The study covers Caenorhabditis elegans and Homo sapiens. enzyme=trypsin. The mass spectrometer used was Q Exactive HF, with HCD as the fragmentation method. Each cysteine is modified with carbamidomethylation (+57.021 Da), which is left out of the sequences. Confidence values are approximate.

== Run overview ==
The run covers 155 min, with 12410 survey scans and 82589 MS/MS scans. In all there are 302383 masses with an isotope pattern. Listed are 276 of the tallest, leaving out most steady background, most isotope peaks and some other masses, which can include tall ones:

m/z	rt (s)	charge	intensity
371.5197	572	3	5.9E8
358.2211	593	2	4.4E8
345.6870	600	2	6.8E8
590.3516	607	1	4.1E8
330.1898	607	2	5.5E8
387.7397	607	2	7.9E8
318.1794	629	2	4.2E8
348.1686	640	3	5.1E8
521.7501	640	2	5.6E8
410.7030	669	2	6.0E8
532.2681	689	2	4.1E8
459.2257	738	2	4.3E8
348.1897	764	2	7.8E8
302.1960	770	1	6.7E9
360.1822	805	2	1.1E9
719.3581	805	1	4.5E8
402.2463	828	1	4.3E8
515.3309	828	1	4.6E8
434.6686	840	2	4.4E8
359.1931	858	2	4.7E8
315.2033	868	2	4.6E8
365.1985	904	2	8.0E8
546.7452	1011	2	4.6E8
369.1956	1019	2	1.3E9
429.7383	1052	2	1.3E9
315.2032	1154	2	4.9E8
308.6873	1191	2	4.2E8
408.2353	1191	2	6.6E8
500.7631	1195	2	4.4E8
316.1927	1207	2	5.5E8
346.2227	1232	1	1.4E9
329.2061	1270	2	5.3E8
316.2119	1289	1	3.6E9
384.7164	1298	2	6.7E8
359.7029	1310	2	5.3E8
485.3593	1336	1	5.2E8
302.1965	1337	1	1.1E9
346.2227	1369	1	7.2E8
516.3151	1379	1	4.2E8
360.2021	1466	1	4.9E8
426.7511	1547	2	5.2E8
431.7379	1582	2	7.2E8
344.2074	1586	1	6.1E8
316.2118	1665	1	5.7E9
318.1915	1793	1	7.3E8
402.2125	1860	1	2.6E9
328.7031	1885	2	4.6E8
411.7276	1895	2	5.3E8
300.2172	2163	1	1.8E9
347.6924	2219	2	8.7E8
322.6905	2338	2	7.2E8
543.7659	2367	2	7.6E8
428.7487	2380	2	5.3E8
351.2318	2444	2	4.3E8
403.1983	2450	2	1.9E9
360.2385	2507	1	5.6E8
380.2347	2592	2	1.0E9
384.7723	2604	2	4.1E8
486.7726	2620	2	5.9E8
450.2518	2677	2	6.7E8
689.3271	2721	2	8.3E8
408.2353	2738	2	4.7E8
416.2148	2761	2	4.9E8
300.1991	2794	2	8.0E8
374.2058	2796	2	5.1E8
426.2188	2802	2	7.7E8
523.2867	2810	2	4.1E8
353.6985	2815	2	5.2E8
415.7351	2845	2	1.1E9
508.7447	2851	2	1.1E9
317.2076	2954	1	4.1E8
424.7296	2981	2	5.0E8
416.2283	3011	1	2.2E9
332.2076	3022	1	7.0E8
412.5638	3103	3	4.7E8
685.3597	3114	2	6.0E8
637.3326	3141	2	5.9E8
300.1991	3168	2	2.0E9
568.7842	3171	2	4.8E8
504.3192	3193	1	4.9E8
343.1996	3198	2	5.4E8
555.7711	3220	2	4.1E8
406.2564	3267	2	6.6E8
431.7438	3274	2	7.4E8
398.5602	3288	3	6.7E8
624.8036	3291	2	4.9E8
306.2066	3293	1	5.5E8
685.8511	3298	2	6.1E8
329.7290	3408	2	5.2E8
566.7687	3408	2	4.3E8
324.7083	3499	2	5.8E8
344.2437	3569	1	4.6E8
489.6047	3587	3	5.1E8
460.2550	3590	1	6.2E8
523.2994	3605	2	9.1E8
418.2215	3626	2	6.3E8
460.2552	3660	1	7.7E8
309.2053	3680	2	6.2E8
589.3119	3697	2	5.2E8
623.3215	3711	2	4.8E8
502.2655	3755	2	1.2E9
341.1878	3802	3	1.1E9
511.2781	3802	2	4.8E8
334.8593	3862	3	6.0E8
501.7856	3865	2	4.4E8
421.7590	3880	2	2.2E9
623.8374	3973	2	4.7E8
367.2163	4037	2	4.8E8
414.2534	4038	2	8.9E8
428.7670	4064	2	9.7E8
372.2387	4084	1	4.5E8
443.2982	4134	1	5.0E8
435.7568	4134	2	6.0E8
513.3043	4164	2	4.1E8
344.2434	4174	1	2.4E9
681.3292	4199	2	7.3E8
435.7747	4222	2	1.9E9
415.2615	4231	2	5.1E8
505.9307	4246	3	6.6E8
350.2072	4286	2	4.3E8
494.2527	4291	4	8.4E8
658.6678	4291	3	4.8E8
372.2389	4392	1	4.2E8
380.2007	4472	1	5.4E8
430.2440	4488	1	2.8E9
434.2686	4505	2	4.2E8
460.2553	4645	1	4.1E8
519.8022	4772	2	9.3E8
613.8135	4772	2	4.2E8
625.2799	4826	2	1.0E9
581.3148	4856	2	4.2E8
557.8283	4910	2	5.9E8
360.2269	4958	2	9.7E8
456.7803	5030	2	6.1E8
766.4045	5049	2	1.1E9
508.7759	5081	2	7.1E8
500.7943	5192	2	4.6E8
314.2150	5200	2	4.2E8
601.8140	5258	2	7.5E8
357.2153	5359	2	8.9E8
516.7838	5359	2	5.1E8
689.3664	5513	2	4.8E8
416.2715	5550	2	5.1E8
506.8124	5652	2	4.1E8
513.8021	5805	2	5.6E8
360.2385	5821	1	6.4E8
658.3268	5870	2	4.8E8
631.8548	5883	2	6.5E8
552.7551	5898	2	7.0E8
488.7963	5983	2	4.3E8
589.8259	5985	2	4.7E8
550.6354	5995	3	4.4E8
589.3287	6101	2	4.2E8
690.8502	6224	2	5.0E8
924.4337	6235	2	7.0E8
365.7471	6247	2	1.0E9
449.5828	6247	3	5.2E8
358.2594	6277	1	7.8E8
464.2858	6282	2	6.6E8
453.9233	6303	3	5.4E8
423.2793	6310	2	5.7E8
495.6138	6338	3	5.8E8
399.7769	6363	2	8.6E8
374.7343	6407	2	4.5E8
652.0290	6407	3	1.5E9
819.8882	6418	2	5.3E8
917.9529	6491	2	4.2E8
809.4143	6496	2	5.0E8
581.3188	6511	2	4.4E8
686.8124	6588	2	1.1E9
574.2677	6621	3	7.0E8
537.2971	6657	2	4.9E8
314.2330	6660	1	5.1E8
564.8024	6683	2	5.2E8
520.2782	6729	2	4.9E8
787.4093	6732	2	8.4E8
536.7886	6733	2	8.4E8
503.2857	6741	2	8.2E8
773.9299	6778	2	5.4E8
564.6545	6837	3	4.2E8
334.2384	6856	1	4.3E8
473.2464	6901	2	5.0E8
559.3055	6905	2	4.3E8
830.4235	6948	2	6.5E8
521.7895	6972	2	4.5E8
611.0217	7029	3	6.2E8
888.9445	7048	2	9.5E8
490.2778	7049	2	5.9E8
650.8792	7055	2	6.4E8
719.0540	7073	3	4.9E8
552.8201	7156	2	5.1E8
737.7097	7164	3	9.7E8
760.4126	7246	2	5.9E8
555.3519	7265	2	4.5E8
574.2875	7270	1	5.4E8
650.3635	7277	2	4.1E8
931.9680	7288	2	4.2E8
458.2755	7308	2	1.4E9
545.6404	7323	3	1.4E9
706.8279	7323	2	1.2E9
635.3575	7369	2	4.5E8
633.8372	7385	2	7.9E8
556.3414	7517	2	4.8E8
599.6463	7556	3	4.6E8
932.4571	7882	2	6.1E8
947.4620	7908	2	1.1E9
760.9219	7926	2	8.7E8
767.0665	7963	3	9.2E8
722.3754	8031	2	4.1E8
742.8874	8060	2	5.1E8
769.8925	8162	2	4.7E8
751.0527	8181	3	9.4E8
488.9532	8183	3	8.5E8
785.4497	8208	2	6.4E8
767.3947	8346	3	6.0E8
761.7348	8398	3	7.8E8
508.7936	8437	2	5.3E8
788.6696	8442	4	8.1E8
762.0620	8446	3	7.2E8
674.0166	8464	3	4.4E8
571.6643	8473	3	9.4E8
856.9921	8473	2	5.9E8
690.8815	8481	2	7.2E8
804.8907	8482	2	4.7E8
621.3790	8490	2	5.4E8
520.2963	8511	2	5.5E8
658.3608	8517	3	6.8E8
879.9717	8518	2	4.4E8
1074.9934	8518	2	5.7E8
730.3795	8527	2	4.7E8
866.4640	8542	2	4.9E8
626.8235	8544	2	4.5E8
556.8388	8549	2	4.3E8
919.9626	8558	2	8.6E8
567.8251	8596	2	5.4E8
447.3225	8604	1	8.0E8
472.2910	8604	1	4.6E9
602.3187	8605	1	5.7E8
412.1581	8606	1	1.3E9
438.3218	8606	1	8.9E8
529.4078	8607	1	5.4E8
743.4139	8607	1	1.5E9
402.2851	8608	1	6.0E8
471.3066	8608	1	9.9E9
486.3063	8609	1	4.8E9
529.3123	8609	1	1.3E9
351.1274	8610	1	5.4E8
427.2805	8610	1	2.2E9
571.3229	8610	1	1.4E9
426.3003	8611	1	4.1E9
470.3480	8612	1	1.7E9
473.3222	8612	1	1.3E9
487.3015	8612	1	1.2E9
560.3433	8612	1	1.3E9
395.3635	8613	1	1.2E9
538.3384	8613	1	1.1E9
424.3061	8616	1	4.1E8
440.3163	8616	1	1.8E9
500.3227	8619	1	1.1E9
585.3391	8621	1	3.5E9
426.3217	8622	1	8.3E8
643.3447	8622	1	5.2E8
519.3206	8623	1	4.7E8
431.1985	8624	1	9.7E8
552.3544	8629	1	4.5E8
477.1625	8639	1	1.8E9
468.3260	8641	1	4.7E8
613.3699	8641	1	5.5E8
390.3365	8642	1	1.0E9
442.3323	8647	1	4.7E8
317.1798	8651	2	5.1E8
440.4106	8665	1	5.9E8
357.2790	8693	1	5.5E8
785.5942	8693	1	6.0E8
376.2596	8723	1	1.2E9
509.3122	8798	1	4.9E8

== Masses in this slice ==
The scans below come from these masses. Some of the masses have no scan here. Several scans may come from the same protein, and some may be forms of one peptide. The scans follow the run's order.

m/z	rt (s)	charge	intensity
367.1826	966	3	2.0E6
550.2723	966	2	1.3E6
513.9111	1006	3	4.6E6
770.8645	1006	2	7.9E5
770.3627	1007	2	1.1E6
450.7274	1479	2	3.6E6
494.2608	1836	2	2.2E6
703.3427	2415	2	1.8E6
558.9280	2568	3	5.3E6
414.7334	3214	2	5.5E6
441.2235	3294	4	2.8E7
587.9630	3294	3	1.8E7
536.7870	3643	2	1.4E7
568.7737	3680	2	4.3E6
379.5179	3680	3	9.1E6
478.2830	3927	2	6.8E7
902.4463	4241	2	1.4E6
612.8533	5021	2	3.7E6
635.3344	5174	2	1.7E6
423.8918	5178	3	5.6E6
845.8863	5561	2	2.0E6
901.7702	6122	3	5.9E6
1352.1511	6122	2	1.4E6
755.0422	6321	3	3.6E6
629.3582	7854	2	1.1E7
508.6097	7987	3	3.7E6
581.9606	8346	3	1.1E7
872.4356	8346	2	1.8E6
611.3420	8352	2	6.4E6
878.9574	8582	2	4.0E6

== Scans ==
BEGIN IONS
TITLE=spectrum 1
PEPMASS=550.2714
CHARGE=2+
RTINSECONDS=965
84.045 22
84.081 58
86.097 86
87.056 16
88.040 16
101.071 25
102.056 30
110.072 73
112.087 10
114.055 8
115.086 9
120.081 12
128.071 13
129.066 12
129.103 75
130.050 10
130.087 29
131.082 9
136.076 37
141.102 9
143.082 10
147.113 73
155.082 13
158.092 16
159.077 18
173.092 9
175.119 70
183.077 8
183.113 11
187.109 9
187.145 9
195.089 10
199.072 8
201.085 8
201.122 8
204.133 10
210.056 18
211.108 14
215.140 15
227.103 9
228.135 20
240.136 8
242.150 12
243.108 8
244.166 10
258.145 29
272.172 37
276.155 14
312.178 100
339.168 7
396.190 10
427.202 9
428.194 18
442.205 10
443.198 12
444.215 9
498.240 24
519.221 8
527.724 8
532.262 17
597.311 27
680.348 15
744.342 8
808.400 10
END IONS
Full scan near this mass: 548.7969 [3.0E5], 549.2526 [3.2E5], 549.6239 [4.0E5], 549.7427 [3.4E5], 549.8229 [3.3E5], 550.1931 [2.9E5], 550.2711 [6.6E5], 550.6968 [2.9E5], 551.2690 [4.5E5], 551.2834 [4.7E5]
Matches:
1. INQM[+15.9949]VADHR (0.99)
Fragment matches: 312.178 y2, 86.097 immonium L/I, 110.072 immonium H, 175.119 y1, 597.311 y5, 101.071 immonium Q, 498.240 y4, 84.045 immonium Q-NH3, 228.135 b2, 428.194 y7-NH3²⁺, 88.040 immonium D, 158.092 y1-NH3, 87.056 immonium N, 680.348 y6-CH4SO, 211.108 b2-NH3, 808.400 y7-CH4SO, 112.087 immonium R-NH3, 427.202 y3, 744.342 y6, 339.168 b3-NH3

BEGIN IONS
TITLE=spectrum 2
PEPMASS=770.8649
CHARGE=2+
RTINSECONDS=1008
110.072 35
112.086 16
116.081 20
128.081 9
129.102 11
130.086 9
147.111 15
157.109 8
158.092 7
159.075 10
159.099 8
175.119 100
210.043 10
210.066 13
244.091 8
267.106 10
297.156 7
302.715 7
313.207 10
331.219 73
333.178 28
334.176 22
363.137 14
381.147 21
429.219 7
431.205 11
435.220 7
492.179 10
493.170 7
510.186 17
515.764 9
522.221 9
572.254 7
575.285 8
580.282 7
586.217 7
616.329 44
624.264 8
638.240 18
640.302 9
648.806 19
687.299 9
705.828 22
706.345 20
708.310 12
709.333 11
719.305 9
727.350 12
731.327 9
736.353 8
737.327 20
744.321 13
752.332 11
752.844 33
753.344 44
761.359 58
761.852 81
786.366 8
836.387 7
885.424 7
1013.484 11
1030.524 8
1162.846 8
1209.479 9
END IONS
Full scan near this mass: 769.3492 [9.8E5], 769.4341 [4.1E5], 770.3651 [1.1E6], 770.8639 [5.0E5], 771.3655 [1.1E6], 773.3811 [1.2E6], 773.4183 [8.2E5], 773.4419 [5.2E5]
Matches:
1. ENHEQVVEEDRR picked at isotope +1 (0.99)
Fragment matches: 175.119 y1, 761.852 p-NH3²⁺, 331.219 y2, 761.359 p-H2O²⁺, 110.072 immonium H, 705.828 y11²⁺, 381.147 b3, 737.327 b6, 648.806 y10²⁺, 638.240 b5, 510.186 b4, 112.086 immonium R-NH3, 363.137 b3-H2O, 1013.484 y8-NH3, 492.179 b4-H2O, 267.106 internal-HE, 313.207 y2-H2O, 687.299 y5-NH3, 640.302 y10-NH3²⁺, 515.764 y8²⁺, 719.305 b6-H2O, 1209.479 b10, 1030.524 y8, 786.366 y6-NH3, 244.091 b2, 157.109 y1-H2O, 575.285 y4, 836.387 b7, 429.219 y3-NH3, 580.282 y9²⁺, 885.424 y7-NH3, 158.092 y1-NH3, 493.170 b4-NH3

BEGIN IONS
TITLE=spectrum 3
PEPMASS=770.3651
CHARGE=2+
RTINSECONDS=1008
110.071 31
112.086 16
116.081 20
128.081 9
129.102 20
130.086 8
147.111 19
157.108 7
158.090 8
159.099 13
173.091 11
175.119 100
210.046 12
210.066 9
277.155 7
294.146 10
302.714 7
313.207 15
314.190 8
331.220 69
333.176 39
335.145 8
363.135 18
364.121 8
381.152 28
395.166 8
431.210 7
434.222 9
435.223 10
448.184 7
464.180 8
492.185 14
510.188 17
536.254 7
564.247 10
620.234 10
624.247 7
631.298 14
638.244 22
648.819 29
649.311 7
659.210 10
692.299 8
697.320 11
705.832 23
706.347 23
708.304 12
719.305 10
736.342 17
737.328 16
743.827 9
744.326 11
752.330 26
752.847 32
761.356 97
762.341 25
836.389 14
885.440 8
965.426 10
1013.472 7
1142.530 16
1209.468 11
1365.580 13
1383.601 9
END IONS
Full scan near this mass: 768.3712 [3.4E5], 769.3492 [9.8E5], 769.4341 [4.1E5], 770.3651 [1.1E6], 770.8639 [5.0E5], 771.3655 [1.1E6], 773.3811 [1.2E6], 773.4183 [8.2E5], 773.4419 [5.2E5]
Matches:
1. ENHEQVVEEDRR (0.99)
Fragment matches: 175.119 y1, 761.356 p-H2O²⁺, 331.220 y2, 110.071 immonium H, 648.819 y10²⁺, 381.152 b3, 705.832 y11²⁺, 638.244 b5, 363.135 b3-H2O, 510.188 b4, 737.328 b6, 112.086 immonium R-NH3, 1142.530 y9-NH3, 313.207 y2-H2O, 836.389 b7, 492.185 b4-H2O, 1365.580 b11, 697.320 y11-NH3²⁺, 965.426 b8, 719.305 b6-H2O, 620.234 b5-H2O, 885.440 y7-NH3, 158.090 y1-NH3, 364.121 b3-NH3, 314.190 y2-NH3, 395.166 internal-HEQ, 157.108 y1-H2O

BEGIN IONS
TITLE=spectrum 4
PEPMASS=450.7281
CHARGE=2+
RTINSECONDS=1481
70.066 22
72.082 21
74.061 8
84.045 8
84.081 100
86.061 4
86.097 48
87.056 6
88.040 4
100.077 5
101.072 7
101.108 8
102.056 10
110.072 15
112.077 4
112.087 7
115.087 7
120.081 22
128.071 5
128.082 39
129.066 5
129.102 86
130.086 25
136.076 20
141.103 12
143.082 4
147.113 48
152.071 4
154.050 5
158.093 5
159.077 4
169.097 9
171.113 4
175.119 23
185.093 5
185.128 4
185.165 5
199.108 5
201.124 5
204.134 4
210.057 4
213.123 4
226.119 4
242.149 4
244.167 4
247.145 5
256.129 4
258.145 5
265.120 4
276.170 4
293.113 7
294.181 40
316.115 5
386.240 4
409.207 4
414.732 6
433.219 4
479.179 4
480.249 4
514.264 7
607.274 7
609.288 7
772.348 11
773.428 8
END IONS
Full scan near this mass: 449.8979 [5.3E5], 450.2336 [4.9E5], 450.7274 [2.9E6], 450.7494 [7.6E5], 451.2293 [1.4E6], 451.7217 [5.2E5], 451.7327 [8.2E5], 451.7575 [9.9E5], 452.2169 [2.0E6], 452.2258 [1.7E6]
Matches:
1. KYEADFK (0.99)
Fragment matches: 84.081 immonium K-NH3, 129.102 y1-H2O, 147.113 y1, 294.181 y2, 130.086 y1-NH3, 120.081 immonium F, 136.076 immonium Y, 772.348 y6, 102.056 immonium E, 84.045 immonium E-H2O, 101.108 a1, 609.288 y5, 607.274 b5, 316.115 internal-EAD, 88.040 immonium D, 276.170 y2-H2O, 480.249 y4, 479.179 internal-YEAD, 409.207 y3

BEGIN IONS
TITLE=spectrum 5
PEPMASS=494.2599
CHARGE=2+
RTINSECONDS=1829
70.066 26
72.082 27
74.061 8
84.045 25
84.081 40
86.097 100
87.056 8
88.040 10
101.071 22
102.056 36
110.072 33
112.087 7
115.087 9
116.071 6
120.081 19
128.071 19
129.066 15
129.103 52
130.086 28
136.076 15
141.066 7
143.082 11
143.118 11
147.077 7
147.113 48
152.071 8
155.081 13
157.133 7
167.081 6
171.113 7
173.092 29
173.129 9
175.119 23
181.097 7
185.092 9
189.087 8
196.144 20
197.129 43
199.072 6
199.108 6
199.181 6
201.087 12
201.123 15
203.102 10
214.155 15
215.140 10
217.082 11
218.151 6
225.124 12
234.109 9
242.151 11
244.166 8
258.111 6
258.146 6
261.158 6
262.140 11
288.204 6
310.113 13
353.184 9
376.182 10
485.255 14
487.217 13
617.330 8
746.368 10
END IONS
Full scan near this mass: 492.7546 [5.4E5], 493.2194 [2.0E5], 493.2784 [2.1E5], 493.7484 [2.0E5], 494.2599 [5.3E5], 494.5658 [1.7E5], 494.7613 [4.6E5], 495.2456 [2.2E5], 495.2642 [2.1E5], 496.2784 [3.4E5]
Matches:
1. QIEIQNDK (0.99)
Fragment matches: 86.097 immonium L/I, 129.103 y1-H2O, 147.113 y1, 84.081 immonium K-NH3, 102.056 immonium E, 130.086 y1-NH3, 84.045 immonium E-H2O, 101.071 a1, 214.155 a2, 485.255 p-H2O²⁺, 487.217 y4-NH3, 225.124 b2-NH3, 242.151 b2, 262.140 y2, 746.368 y6, 376.182 y3, 88.040 immonium D, 353.184 b3-H2O, 617.330 y5, 87.056 immonium N

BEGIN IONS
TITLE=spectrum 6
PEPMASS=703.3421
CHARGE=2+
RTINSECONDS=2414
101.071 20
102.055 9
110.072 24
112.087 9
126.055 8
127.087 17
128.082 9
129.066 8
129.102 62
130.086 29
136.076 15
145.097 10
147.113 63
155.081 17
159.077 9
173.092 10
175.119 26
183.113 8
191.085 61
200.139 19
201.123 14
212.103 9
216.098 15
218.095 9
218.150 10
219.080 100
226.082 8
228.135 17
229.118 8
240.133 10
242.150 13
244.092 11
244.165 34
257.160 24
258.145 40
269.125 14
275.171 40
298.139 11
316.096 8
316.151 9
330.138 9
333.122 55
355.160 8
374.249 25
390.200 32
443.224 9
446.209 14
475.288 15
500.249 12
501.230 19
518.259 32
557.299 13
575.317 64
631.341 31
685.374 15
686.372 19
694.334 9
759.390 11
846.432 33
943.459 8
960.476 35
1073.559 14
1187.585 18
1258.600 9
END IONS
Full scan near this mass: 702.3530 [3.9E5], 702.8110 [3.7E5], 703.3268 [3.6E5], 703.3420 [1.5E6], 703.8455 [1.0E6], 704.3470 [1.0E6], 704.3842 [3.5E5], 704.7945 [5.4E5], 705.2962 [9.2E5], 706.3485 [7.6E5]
Matches:
1. M[+15.9949]ANLNSQIQDQK (0.99)
Fragment matches: 219.080 b2, 147.113 y1, 129.102 y1-H2O, 191.085 a2, 333.122 b3, 258.145 y2-NH3, 275.171 y2, 960.476 y8, 846.432 y7, 518.259 y4, 390.200 y3, 631.341 y5, 130.086 y1-NH3, 257.160 y2-H2O, 101.071 immonium Q, 501.230 y4-NH3, 200.139 internal-NL-CO, 155.081 b2-CH4SO, 228.135 internal-NL, 216.098 internal-SQ, 269.125 b3-CH4SO, 446.209 b4, 1073.559 y9, 242.150 internal-QI, 500.249 y4-H2O, 759.390 y6, 244.092 internal-QD, 443.224 internal-LNSQ, 694.334 p-H2O²⁺, 330.138 internal-NSQ, 943.459 y8-NH3, 316.096 b3-NH3

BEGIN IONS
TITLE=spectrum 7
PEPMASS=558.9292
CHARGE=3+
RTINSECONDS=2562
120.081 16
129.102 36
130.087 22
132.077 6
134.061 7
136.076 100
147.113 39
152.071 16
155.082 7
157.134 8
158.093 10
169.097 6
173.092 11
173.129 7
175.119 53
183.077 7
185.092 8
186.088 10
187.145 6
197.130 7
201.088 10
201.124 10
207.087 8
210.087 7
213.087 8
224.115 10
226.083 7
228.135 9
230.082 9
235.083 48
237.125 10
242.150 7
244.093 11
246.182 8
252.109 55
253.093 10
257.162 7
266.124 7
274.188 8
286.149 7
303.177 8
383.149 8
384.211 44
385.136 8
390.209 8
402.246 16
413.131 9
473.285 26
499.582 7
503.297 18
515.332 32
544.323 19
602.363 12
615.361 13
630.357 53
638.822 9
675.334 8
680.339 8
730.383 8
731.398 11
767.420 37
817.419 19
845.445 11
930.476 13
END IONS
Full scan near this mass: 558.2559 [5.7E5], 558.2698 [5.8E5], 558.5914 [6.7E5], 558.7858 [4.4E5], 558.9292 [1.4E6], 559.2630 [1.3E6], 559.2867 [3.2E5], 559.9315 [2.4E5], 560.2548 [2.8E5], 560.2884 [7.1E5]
Matches: unknown

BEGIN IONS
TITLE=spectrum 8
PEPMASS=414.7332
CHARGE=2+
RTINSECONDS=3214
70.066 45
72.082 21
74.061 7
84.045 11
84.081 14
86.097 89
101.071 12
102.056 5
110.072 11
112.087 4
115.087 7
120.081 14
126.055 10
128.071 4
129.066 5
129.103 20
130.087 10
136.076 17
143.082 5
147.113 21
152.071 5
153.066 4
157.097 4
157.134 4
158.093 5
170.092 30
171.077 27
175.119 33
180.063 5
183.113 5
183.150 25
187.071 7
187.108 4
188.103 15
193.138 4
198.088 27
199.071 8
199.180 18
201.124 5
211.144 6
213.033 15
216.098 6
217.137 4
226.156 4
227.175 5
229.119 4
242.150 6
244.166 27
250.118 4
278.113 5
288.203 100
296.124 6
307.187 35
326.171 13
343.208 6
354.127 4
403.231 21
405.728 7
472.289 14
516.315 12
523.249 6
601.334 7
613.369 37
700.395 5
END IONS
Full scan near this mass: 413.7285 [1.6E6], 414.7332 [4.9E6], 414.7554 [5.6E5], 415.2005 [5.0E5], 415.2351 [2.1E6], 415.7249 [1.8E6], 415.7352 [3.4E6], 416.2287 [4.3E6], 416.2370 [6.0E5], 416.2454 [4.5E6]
Matches:
1. QSPIDIR (0.99)
Fragment matches: 288.203 y2, 86.097 immonium L/I, 70.066 immonium P, 613.369 y5, 307.187 y5²⁺, 175.119 y1, 198.088 b2-H2O, 183.150 internal-PI-CO, 403.231 y3, 188.103 a2, 326.171 internal-PID, 516.315 y4, 101.071 a1, 84.045 immonium Q-NH3, 199.071 b2-NH3, 405.728 p-H2O²⁺, 211.144 internal-PI, 523.249 b5-H2O, 296.124 b3-NH3, 216.098 b2, 158.093 y1-NH3, 201.124 internal-ID-CO, 700.395 y6, 112.087 immonium R-NH3, 229.119 internal-ID

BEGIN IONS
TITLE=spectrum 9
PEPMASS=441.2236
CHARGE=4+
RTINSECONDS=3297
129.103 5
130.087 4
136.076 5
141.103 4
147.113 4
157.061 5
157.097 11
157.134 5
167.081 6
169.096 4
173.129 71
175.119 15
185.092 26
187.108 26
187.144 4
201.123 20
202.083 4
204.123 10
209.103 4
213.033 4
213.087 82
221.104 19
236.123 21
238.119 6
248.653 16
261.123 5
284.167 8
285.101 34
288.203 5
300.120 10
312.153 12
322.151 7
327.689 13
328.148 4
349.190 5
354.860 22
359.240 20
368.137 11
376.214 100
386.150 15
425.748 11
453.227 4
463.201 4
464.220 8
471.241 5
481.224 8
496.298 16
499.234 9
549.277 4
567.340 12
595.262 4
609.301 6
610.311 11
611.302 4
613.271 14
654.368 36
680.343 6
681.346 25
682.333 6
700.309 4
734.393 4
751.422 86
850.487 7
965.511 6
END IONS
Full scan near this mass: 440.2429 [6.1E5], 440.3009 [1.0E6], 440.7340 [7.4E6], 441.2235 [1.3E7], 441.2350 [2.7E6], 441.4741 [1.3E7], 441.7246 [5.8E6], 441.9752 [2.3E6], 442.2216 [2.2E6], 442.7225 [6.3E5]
Matches:
1. M[+15.9949]HTINSPDVPSAHAIR (0.99)
Fragment matches: 376.214 y7²⁺, 751.422 y7, 213.087 internal-PD, 654.368 y6, 285.101 b2, 185.092 internal-SP, 354.860 y10³⁺, 359.240 y3, 221.104 b2-CH4SO, 496.298 y4, 248.653 y4²⁺, 386.150 b3, 175.119 y1, 613.271 b5, 327.689 y6²⁺, 567.340 y5, 312.153 internal-PDV, 157.097 internal-SP-CO, 425.748 y8²⁺, 368.137 b3-H2O, 300.120 internal-SPD, 499.234 b4, 481.224 b4-H2O, 322.151 b3-CH4SO, 850.487 y8, 965.511 y9, 167.081 internal-SP-H2O, 288.203 y2, 471.241 a4, 700.309 b6, 734.393 y7-NH3, 549.277 b5-CH4SO, 209.103 internal-AH, 202.083 internal-NS, 595.262 b5-H2O

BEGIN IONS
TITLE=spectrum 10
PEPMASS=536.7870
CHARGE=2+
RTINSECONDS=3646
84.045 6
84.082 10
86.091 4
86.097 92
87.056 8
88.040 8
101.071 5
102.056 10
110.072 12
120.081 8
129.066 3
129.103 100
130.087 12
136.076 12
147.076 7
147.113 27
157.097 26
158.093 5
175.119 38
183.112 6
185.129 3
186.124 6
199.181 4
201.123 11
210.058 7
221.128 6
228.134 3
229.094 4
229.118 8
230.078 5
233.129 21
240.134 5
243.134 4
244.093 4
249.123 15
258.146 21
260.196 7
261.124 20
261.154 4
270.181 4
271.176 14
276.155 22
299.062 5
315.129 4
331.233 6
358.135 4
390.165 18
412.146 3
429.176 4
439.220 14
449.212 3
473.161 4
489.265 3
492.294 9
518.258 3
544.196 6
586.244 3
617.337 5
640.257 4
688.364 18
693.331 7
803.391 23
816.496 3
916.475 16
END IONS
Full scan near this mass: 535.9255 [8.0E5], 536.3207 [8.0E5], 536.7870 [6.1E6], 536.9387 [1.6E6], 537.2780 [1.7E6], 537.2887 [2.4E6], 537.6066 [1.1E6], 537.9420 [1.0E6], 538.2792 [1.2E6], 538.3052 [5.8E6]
Matches:
1. GVLDNNEALK (0.99)
Fragment matches: 129.103 a2, 86.097 immonium L/I, 147.113 y1, 157.097 b2, 803.391 y7, 688.364 y6, 916.475 y8, 130.087 y1-NH3, 201.123 internal-LD-CO, 84.082 immonium K-NH3, 102.056 immonium E, 229.118 internal-LD, 88.040 immonium D, 87.056 immonium N, 260.196 y2, 331.233 y3, 84.045 immonium E-H2O, 230.078 internal-DN, 473.161 internal-DNNE, 358.135 internal-NNE, 244.093 internal-NE, 270.181 b3, 315.129 internal-NEA, 429.176 internal-NNEA, 229.094 internal-NN, 185.129 internal-AL

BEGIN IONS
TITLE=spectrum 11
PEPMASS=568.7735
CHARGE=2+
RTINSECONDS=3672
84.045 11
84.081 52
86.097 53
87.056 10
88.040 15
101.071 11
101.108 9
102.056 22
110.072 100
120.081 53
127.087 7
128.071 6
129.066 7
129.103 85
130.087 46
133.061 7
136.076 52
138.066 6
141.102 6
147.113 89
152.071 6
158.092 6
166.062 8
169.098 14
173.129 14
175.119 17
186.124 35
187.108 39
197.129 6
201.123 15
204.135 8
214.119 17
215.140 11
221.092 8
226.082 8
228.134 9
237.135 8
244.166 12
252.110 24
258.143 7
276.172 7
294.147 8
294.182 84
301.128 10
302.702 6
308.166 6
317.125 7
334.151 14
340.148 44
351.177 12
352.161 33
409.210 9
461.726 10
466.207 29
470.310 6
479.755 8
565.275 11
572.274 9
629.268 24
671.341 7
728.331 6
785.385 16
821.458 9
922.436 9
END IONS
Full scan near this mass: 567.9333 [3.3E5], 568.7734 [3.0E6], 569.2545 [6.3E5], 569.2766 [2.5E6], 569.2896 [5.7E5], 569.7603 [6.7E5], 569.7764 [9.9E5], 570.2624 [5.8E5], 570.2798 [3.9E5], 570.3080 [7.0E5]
Matches:
1. DVHNVYDFK (0.99)
Fragment matches: 110.072 immonium H, 147.113 y1, 129.103 y1-H2O, 294.182 y2, 120.081 immonium F, 136.076 immonium Y, 84.081 immonium K-NH3, 130.087 y1-NH3, 187.108 a2, 186.124 internal-NV-CO, 352.161 b3, 466.207 b4, 252.110 internal-HN, 214.119 internal-NV, 785.385 y6, 88.040 a1, 334.151 b3-H2O, 351.177 internal-VHN, 565.275 b5, 461.726 y7²⁺, 87.056 immonium N, 409.210 y3, 572.274 y4, 101.108 immonium K, 922.436 y7, 237.135 internal-VH, 276.172 y2-H2O, 671.341 y5, 728.331 b6

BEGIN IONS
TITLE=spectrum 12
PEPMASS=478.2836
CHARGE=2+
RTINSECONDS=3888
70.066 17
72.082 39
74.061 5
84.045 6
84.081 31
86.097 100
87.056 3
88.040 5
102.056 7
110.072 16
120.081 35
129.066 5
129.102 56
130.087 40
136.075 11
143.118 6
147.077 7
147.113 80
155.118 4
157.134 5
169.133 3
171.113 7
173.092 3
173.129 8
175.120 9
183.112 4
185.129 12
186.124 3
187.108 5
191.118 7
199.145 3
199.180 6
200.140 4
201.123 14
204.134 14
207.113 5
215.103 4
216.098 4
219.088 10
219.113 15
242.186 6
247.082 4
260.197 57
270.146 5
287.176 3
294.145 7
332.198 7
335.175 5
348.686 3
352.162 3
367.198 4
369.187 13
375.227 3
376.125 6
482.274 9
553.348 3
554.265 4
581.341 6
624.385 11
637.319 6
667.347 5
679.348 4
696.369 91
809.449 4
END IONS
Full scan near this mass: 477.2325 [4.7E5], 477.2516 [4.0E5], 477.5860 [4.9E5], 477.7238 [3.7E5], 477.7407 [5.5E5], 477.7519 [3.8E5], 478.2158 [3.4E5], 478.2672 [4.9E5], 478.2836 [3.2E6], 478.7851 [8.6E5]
Matches: none found

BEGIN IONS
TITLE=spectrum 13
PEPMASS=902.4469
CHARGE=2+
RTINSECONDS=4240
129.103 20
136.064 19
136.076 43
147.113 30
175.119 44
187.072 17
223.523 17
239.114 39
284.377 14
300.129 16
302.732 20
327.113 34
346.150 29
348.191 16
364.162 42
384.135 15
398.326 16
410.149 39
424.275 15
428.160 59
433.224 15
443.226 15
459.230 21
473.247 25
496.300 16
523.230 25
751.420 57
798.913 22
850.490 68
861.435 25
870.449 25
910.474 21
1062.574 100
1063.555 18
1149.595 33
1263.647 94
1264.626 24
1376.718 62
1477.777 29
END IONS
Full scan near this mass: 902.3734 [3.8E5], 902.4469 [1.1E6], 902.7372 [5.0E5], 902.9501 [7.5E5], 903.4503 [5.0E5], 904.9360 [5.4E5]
Against scan 9, the neutral mass is about 42.01 Da heavier. Shared peaks include that scan's y1, y4, y7 and y8. Shifted by that mass: scan 9's b2 to 327.113, b3 to 428.160.
Matches:
1. [+42.0106]-M[+15.9949]HTINSPDVPSAHAIR (0.99)
Fragment matches: 1062.574 y10, 1263.647 y12, 850.490 y8, 1376.718 y13, 428.160 b3, 751.420 y7, 175.119 y1, 364.162 b3-CH4SO, 239.114 internal-HT, 410.149 b3-H2O, 327.113 b2, 1149.595 y11, 1477.777 y14, 523.230 b4-H2O, 870.449 p-CH4SO²⁺, 798.913 y15-H2O²⁺, 496.300 y4

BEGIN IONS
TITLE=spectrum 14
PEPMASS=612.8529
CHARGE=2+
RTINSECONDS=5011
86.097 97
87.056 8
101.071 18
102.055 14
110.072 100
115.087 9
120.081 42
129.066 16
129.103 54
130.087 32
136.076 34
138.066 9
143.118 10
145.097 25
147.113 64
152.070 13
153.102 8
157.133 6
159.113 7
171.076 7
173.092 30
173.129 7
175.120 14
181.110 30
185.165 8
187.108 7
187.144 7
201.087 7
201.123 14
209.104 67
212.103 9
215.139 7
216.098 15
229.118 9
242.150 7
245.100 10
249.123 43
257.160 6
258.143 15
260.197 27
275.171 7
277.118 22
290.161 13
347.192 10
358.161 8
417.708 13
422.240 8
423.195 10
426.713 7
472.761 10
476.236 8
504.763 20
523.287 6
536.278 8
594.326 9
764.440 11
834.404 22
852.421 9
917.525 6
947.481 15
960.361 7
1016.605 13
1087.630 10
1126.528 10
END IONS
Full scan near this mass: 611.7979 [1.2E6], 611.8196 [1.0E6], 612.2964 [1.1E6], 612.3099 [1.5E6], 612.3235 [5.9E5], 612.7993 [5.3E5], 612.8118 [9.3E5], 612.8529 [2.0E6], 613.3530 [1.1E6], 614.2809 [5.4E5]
Matches:
1. HAVDLSQTILK (0.99)
Fragment matches: 110.072 immonium H, 86.097 immonium L/I, 209.104 b2, 147.113 y1, 129.103 y1-H2O, 130.087 y1-NH3, 181.110 a2, 260.197 y2, 834.404 b8-H2O, 101.071 immonium Q, 216.098 internal-SQ, 947.481 b9-H2O, 201.123 internal-LS, 417.708 b8-H2O²⁺, 290.161 b3-H2O, 1016.605 y9, 1087.630 y10, 423.195 b4, 229.118 internal-DL, 852.421 b8, 536.278 b5, 426.713 b8²⁺, 173.129 internal-LS-CO, 215.139 internal-TI, 187.144 internal-TI-CO, 917.525 y8

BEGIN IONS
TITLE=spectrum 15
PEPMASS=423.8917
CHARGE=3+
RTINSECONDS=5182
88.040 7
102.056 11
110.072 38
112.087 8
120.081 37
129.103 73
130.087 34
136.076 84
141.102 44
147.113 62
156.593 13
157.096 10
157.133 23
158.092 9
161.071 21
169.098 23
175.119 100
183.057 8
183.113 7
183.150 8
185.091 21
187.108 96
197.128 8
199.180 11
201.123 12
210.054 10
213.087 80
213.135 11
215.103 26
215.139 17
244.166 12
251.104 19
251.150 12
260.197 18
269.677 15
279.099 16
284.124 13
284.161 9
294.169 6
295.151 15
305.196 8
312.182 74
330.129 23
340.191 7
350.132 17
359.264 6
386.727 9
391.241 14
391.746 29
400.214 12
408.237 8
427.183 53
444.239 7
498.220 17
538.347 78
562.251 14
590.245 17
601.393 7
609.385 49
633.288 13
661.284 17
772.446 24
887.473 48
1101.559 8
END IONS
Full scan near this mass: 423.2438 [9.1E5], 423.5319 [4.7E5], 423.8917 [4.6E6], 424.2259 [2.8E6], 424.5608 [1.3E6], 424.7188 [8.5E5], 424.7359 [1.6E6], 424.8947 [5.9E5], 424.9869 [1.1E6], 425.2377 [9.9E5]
Matches:
1. APDVDYALLHR (0.99)
Fragment matches: 175.119 y1, 187.108 internal-DV-CO, 136.076 immonium Y, 213.087 internal-PD, 538.347 y4, 312.182 y2, 427.183 internal-PDVD, 609.385 y5, 887.473 y7, 141.102 a2, 110.072 immonium H, 215.103 internal-DV, 772.446 y6, 330.129 internal-DVD, 169.098 b2, 185.091 internal-PD-CO, 251.104 internal-DY-CO, 498.220 b5, 661.284 b6, 350.132 internal-DYA, 590.245 internal-PDVDY, 279.099 internal-DY, 269.677 y4²⁺, 295.151 y2-NH3, 284.124 b3, 156.593 y2²⁺, 633.288 a6, 251.150 internal-LH, 400.214 y10³⁺, 213.135 y3²⁺, 386.727 y6²⁺, 158.092 y1-NH3, 408.237 y3-NH3, 305.196 y5²⁺, 112.087 immonium R-NH3, 88.040 immonium D, 444.239 y7²⁺, 294.169 y2-H2O

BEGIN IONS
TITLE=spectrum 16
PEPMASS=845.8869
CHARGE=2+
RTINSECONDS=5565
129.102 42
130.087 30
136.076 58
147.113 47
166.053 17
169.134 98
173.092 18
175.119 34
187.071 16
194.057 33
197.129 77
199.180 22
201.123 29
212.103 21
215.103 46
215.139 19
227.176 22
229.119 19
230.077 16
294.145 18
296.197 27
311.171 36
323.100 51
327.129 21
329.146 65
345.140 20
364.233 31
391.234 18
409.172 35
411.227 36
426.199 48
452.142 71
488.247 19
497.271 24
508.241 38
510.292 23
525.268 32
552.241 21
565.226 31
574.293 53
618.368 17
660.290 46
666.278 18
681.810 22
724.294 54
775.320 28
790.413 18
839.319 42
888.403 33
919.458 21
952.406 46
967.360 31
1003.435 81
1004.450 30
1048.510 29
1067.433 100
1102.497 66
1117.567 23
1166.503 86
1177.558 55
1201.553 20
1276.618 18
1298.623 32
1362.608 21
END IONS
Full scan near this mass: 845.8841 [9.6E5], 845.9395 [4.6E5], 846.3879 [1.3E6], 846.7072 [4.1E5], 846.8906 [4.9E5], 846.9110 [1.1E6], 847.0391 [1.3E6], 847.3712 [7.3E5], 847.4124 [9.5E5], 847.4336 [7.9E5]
Matches:
1. VDNPVVDLDGDEM[+15.9949]TR (0.99)
Fragment matches: 1067.433 y9, 1166.503 y10, 1003.435 y9-CH4SO, 1102.497 y10-CH4SO, 329.146 b3, 724.294 y6, 426.199 b4, 952.406 y8, 215.103 b2, 839.319 y7, 508.241 b5-NH3, 311.171 internal-NPV, 411.227 internal-PVVD, 409.172 b4-NH3, 175.119 y1, 888.403 y8-CH4SO, 525.268 b5, 1298.623 y12-CH4SO, 775.320 y7-CH4SO, 296.197 internal-PVV, 497.271 a5, 681.810 y12²⁺, 327.129 internal-DNP, 552.241 y4, 488.247 y4-CH4SO

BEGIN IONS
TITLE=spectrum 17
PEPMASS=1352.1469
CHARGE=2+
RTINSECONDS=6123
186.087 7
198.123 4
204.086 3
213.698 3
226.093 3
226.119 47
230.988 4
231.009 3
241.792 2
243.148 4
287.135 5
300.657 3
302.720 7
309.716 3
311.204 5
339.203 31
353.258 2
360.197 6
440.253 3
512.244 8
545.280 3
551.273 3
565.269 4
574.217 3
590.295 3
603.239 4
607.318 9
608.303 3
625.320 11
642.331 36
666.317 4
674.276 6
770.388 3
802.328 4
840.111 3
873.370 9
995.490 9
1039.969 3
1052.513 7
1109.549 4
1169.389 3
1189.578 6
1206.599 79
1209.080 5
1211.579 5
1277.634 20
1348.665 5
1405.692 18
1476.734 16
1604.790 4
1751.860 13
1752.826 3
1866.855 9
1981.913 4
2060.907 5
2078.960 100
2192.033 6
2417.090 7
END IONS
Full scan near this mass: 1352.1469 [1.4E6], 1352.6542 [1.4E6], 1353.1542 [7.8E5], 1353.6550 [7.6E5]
Matches:
1. NATPQIPDDFQAGAAPGGPQQPGQGQR (0.99)
Fragment matches: 2078.960 y21, 1206.599 y12, 226.119 internal-PQ, 642.331 y6, 339.203 internal-PQI, 1277.634 y13, 1405.692 y15, 1476.734 y16, 1751.860 y18, 625.320 b6, 1866.855 y19, 995.490 y9, 607.318 b6-H2O, 512.244 b5, 1052.513 y10, 186.087 b2, 360.197 y3, 674.276 internal-PDDFQA, 1189.578 y12-NH3, 2192.033 y22, 1348.665 y14, 287.135 b3, 1209.080 y24²⁺, 1604.790 y17, 1109.549 y11, 198.123 internal-PQ-CO, 565.269 internal-PGGPQQ, 1981.913 y20, 666.317 y14-NH3²⁺, 603.239 internal-PDDFQ, 770.388 y7, 1039.969 y21²⁺, 545.280 y5, 608.303 b6-NH3

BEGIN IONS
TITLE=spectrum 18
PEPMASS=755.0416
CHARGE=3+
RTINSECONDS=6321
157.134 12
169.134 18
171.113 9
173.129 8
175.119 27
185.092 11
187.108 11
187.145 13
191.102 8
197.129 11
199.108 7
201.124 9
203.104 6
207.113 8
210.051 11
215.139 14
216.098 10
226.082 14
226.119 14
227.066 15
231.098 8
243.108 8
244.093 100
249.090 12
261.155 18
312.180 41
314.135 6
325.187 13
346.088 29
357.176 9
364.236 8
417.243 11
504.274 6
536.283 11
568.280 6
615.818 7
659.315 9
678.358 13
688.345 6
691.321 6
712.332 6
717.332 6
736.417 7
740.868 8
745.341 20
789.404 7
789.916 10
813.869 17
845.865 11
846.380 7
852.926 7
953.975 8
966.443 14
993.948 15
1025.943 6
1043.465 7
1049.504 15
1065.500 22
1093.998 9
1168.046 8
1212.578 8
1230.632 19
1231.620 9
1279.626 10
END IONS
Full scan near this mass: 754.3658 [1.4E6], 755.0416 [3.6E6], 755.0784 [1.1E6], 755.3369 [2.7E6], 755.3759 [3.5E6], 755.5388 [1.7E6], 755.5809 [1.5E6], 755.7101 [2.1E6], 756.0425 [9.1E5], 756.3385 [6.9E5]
Matches:
1. DQITTTEVNM[+15.9949]SHIVNFGVNK (0.90)
Fragment matches: 244.093 b2, 261.155 y2, 227.066 b2-NH3, 226.082 b2-H2O, 678.358 y6, 417.243 y4, 216.098 a2, 357.176 b3, 953.975 y17²⁺, 852.926 y15²⁺, 688.345 y12²⁺

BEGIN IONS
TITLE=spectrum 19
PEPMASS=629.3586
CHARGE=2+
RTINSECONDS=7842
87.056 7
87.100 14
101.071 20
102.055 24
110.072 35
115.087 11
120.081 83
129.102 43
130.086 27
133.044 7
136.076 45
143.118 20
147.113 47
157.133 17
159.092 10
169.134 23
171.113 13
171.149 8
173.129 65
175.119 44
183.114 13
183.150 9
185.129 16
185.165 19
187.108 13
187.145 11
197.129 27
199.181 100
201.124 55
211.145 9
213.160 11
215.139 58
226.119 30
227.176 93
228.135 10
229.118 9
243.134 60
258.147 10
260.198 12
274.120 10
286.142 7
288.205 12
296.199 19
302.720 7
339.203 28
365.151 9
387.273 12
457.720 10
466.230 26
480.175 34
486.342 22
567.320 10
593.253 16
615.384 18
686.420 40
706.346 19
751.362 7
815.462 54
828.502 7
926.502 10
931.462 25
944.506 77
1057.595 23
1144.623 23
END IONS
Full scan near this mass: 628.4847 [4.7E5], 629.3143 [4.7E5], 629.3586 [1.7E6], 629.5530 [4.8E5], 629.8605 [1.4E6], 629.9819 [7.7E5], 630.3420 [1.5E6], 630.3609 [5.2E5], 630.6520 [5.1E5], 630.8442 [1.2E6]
Matches:
1. LSIEEAEVVLR (0.99)
Fragment matches: 944.506 y8, 173.129 a2, 201.124 b2, 815.462 y7, 175.119 y1, 686.420 y6, 102.055 immonium E, 1144.623 y10, 1057.595 y9, 486.342 y4, 296.199 b3-H2O, 615.384 y5, 183.114 b2-H2O, 387.273 y3, 288.205 y2, 926.502 y8-H2O

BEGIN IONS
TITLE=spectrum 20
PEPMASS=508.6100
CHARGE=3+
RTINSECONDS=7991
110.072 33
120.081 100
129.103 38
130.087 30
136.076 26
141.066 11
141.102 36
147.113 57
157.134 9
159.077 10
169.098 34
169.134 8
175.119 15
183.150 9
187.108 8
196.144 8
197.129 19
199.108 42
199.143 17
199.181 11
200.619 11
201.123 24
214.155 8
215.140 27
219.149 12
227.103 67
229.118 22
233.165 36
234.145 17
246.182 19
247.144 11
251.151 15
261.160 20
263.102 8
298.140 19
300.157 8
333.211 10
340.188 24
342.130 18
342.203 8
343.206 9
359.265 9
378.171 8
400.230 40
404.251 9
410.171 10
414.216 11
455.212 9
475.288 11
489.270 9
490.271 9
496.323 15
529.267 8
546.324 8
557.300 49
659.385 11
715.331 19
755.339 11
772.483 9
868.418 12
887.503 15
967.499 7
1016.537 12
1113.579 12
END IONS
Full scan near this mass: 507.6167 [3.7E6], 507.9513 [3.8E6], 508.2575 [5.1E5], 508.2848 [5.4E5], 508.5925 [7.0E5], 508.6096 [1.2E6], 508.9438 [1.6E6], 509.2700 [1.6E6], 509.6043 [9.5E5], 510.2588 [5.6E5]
Matches:
1. APELPEDLYHLVK (0.99)
Fragment matches: 147.113 y1, 557.300 y9²⁺, 129.103 y1-H2O, 141.102 a2, 169.098 b2, 110.072 immonium H, 130.087 y1-NH3, 136.076 immonium Y, 340.188 internal-PEL, 298.140 b3, 246.182 y2, 342.130 internal-PED, 496.323 y4, 887.503 y7, 1113.579 y9, 1016.537 y8, 659.385 y5, 755.339 internal-PEDLYH, 414.216 internal-LYH, 490.271 b5-H2O, 455.212 internal-LPED, 359.265 y3, 772.483 y6

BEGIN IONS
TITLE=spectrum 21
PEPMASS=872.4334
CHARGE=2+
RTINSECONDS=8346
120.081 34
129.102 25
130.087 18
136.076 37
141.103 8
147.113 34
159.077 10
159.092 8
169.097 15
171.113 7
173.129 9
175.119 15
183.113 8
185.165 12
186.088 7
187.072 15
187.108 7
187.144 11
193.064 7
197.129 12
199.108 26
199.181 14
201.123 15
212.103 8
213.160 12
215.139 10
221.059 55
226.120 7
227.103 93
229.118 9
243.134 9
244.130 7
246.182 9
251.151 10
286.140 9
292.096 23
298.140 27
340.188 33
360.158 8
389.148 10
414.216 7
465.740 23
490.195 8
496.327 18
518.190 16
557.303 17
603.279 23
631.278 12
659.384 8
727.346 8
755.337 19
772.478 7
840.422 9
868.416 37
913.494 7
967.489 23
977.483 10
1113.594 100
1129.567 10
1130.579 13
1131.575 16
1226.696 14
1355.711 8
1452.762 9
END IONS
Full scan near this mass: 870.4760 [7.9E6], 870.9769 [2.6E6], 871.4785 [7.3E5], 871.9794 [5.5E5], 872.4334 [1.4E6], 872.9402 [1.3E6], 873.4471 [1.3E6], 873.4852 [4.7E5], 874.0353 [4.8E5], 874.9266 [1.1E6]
Compared with scan 20, this peptide measures about 220.04 Da heavier. The peaks in common include scan 20's y1, y2, y4, y5, y6, y9 and y9²⁺. Shifted by that mass: that scan's b2 to 389.148 (b4 here), b3 to 518.190 (b5 here).
Matches:
1. GM[+31.9898]APELPEDLYHLVK (0.90)
Fragment matches: 1113.594 y9, 221.059 b2, 136.076 immonium Y, 147.113 y1, 340.188 internal-PEL, 298.140 internal-APE, 129.102 y1-H2O, 603.279 a6, 292.096 b3, 755.337 internal-PEDLYH, 130.087 y1-NH3, 496.327 y4, 557.303 y9²⁺, 518.190 b5, 1226.696 y10, 631.278 b6, 389.148 b4, 1452.762 y12, 246.182 y2, 659.384 y5, 490.195 a5, 1355.711 y11, 193.064 a2, 772.478 y6, 414.216 internal-LYH

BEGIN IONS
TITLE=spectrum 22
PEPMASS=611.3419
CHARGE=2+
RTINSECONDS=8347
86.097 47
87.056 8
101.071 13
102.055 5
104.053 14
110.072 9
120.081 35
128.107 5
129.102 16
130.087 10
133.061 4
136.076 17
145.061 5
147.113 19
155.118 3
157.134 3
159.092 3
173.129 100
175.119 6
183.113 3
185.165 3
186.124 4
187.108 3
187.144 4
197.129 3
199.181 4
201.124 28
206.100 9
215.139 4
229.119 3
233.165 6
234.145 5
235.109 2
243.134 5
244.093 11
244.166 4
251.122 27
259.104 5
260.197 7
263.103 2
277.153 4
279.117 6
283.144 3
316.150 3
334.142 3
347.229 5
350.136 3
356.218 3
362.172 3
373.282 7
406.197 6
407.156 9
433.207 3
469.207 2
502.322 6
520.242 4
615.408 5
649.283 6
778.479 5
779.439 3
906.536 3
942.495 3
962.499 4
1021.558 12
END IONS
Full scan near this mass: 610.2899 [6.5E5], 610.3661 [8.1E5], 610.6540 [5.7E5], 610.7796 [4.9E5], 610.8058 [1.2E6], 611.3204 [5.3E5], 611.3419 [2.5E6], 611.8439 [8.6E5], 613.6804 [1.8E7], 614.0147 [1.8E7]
Matches:
1. TVDQYLELLK (0.99)
Fragment matches: 173.129 a2, 86.097 immonium L/I, 201.124 b2, 147.113 y1, 136.076 immonium Y, 129.102 y1-H2O, 101.071 immonium Q, 1021.558 y8, 244.093 internal-DQ, 130.087 y1-NH3, 407.156 internal-DQY, 260.197 y2, 373.282 y3, 406.197 internal-YLE, 502.322 y4, 778.479 y6, 243.134 internal-LE, 615.408 y5, 102.055 immonium E, 520.242 internal-DQYL, 277.153 internal-YL, 215.139 internal-LE-CO, 356.218 internal-LEL, 183.113 b2-H2O, 316.150 b3, 906.536 y7

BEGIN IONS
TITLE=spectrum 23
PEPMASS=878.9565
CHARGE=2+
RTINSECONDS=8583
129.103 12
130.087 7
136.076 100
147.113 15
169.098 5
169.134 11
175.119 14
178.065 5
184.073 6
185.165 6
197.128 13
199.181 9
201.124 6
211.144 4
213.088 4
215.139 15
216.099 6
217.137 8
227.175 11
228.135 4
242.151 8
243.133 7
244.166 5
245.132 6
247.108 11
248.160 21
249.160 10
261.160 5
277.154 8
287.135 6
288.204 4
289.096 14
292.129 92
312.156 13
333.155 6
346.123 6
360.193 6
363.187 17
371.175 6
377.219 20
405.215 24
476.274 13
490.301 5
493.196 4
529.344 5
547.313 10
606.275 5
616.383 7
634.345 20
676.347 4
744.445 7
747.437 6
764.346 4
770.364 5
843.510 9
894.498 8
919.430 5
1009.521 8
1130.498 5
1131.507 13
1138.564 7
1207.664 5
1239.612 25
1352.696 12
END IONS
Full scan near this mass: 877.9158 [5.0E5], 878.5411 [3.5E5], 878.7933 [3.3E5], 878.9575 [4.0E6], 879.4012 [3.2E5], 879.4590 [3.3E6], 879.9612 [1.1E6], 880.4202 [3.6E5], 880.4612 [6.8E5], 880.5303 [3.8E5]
Matches:
1. GAYLITEDFLSAIDTK (0.99)
Fragment matches: 136.076 immonium Y, 292.129 b3, 1239.612 y11, 405.215 b4, 248.160 y2, 377.219 a4, 634.345 y6, 363.187 y3, 147.113 y1, 215.139 internal-IT, 476.274 y4, 197.128 internal-IT-H2O, 1352.696 y12, 129.103 y1-H2O, 227.175 internal-LI, 547.313 y5, 249.160 internal-YL-CO, 199.181 internal-LI-CO, 1009.521 y9, 277.154 internal-YL, 894.498 y8, 1138.564 y10, 130.087 y1-NH3, 346.123 internal-TED, 201.124 internal-LS, 261.160 internal-FL, 493.196 internal-TEDF

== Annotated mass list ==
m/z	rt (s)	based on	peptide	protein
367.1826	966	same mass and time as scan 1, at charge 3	INQM[+15.9949]VADHR	dnc-1
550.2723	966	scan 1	INQM[+15.9949]VADHR	dnc-1
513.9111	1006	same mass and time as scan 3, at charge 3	ENHEQVVEEDRR	syf-2
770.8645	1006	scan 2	ENHEQVVEEDRR picked at isotope +1	syf-2
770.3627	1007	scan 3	ENHEQVVEEDRR	syf-2
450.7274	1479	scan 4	KYEADFK	idh-2
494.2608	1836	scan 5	QIEIQNDK	dnc-1
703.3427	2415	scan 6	M[+15.9949]ANLNSQIQDQK	dnc-1
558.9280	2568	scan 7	unlabelled	-
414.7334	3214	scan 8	QSPIDIR	cah-5
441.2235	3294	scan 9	M[+15.9949]HTINSPDVPSAHAIR	lec-8
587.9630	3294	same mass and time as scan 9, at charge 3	M[+15.9949]HTINSPDVPSAHAIR	lec-8
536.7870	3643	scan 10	GVLDNNEALK	idh-2
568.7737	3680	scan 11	DVHNVYDFK	idh-2
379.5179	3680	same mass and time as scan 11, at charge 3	DVHNVYDFK	idh-2
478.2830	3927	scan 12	unlabelled	-
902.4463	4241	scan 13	[+42.0106]-M[+15.9949]HTINSPDVPSAHAIR	lec-8
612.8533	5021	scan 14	HAVDLSQTILK	dnc-1
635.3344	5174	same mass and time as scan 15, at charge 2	APDVDYALLHR	cah-5
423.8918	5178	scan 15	APDVDYALLHR	cah-5
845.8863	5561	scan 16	VDNPVVDLDGDEM[+15.9949]TR	idh-2
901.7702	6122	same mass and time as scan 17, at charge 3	NATPQIPDDFQAGAAPGGPQQPGQGQR	atad-3
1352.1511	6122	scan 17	NATPQIPDDFQAGAAPGGPQQPGQGQR	atad-3
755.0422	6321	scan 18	DQITTTEVNM[+15.9949]SHIVNFGVNK	pfd-3
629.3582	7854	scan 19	LSIEEAEVVLR	pfd-3
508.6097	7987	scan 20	APELPEDLYHLVK	rps-13
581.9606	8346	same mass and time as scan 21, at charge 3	GM[+31.9898]APELPEDLYHLVK	rps-13
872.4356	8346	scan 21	GM[+31.9898]APELPEDLYHLVK	rps-13
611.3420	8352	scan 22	TVDQYLELLK	dnc-1
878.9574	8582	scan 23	GAYLITEDFLSAIDTK	idh-2

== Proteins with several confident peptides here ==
- Scans 1, 5, 6, 14 and 22: 5 peptides of Dynactin subunit 1 (dnc-1, E2JKZ0). These scans cover residues 465-472, 612-622, 627-638, 807-816 and 1109-1117 of its 1351 residues.
- Scans 4, 10, 11, 16 and 23: 5 peptides of Isocitrate dehydrogenase [NADP] (idh-2, O17643). These scans cover residues 29-43, 187-195, 256-262, 366-375 and 412-427 of its 435 residues.
- Scans 8 and 15: 2 peptides of Putative carbonic anhydrase 5 (cah-5, Q10462). These scans cover residues 49-66 of its 310 residues.
- Scans 18 and 19: 2 peptides of Probable prefoldin subunit 3 (pfd-3, O18054). These scans cover residues 31-41 and 154-173 of its 185 residues.
- Scans 20 and 21: 2 peptides of Small ribosomal subunit protein uS15 (rps-13, P51404). These scans cover residues 79-93 of its 151 residues.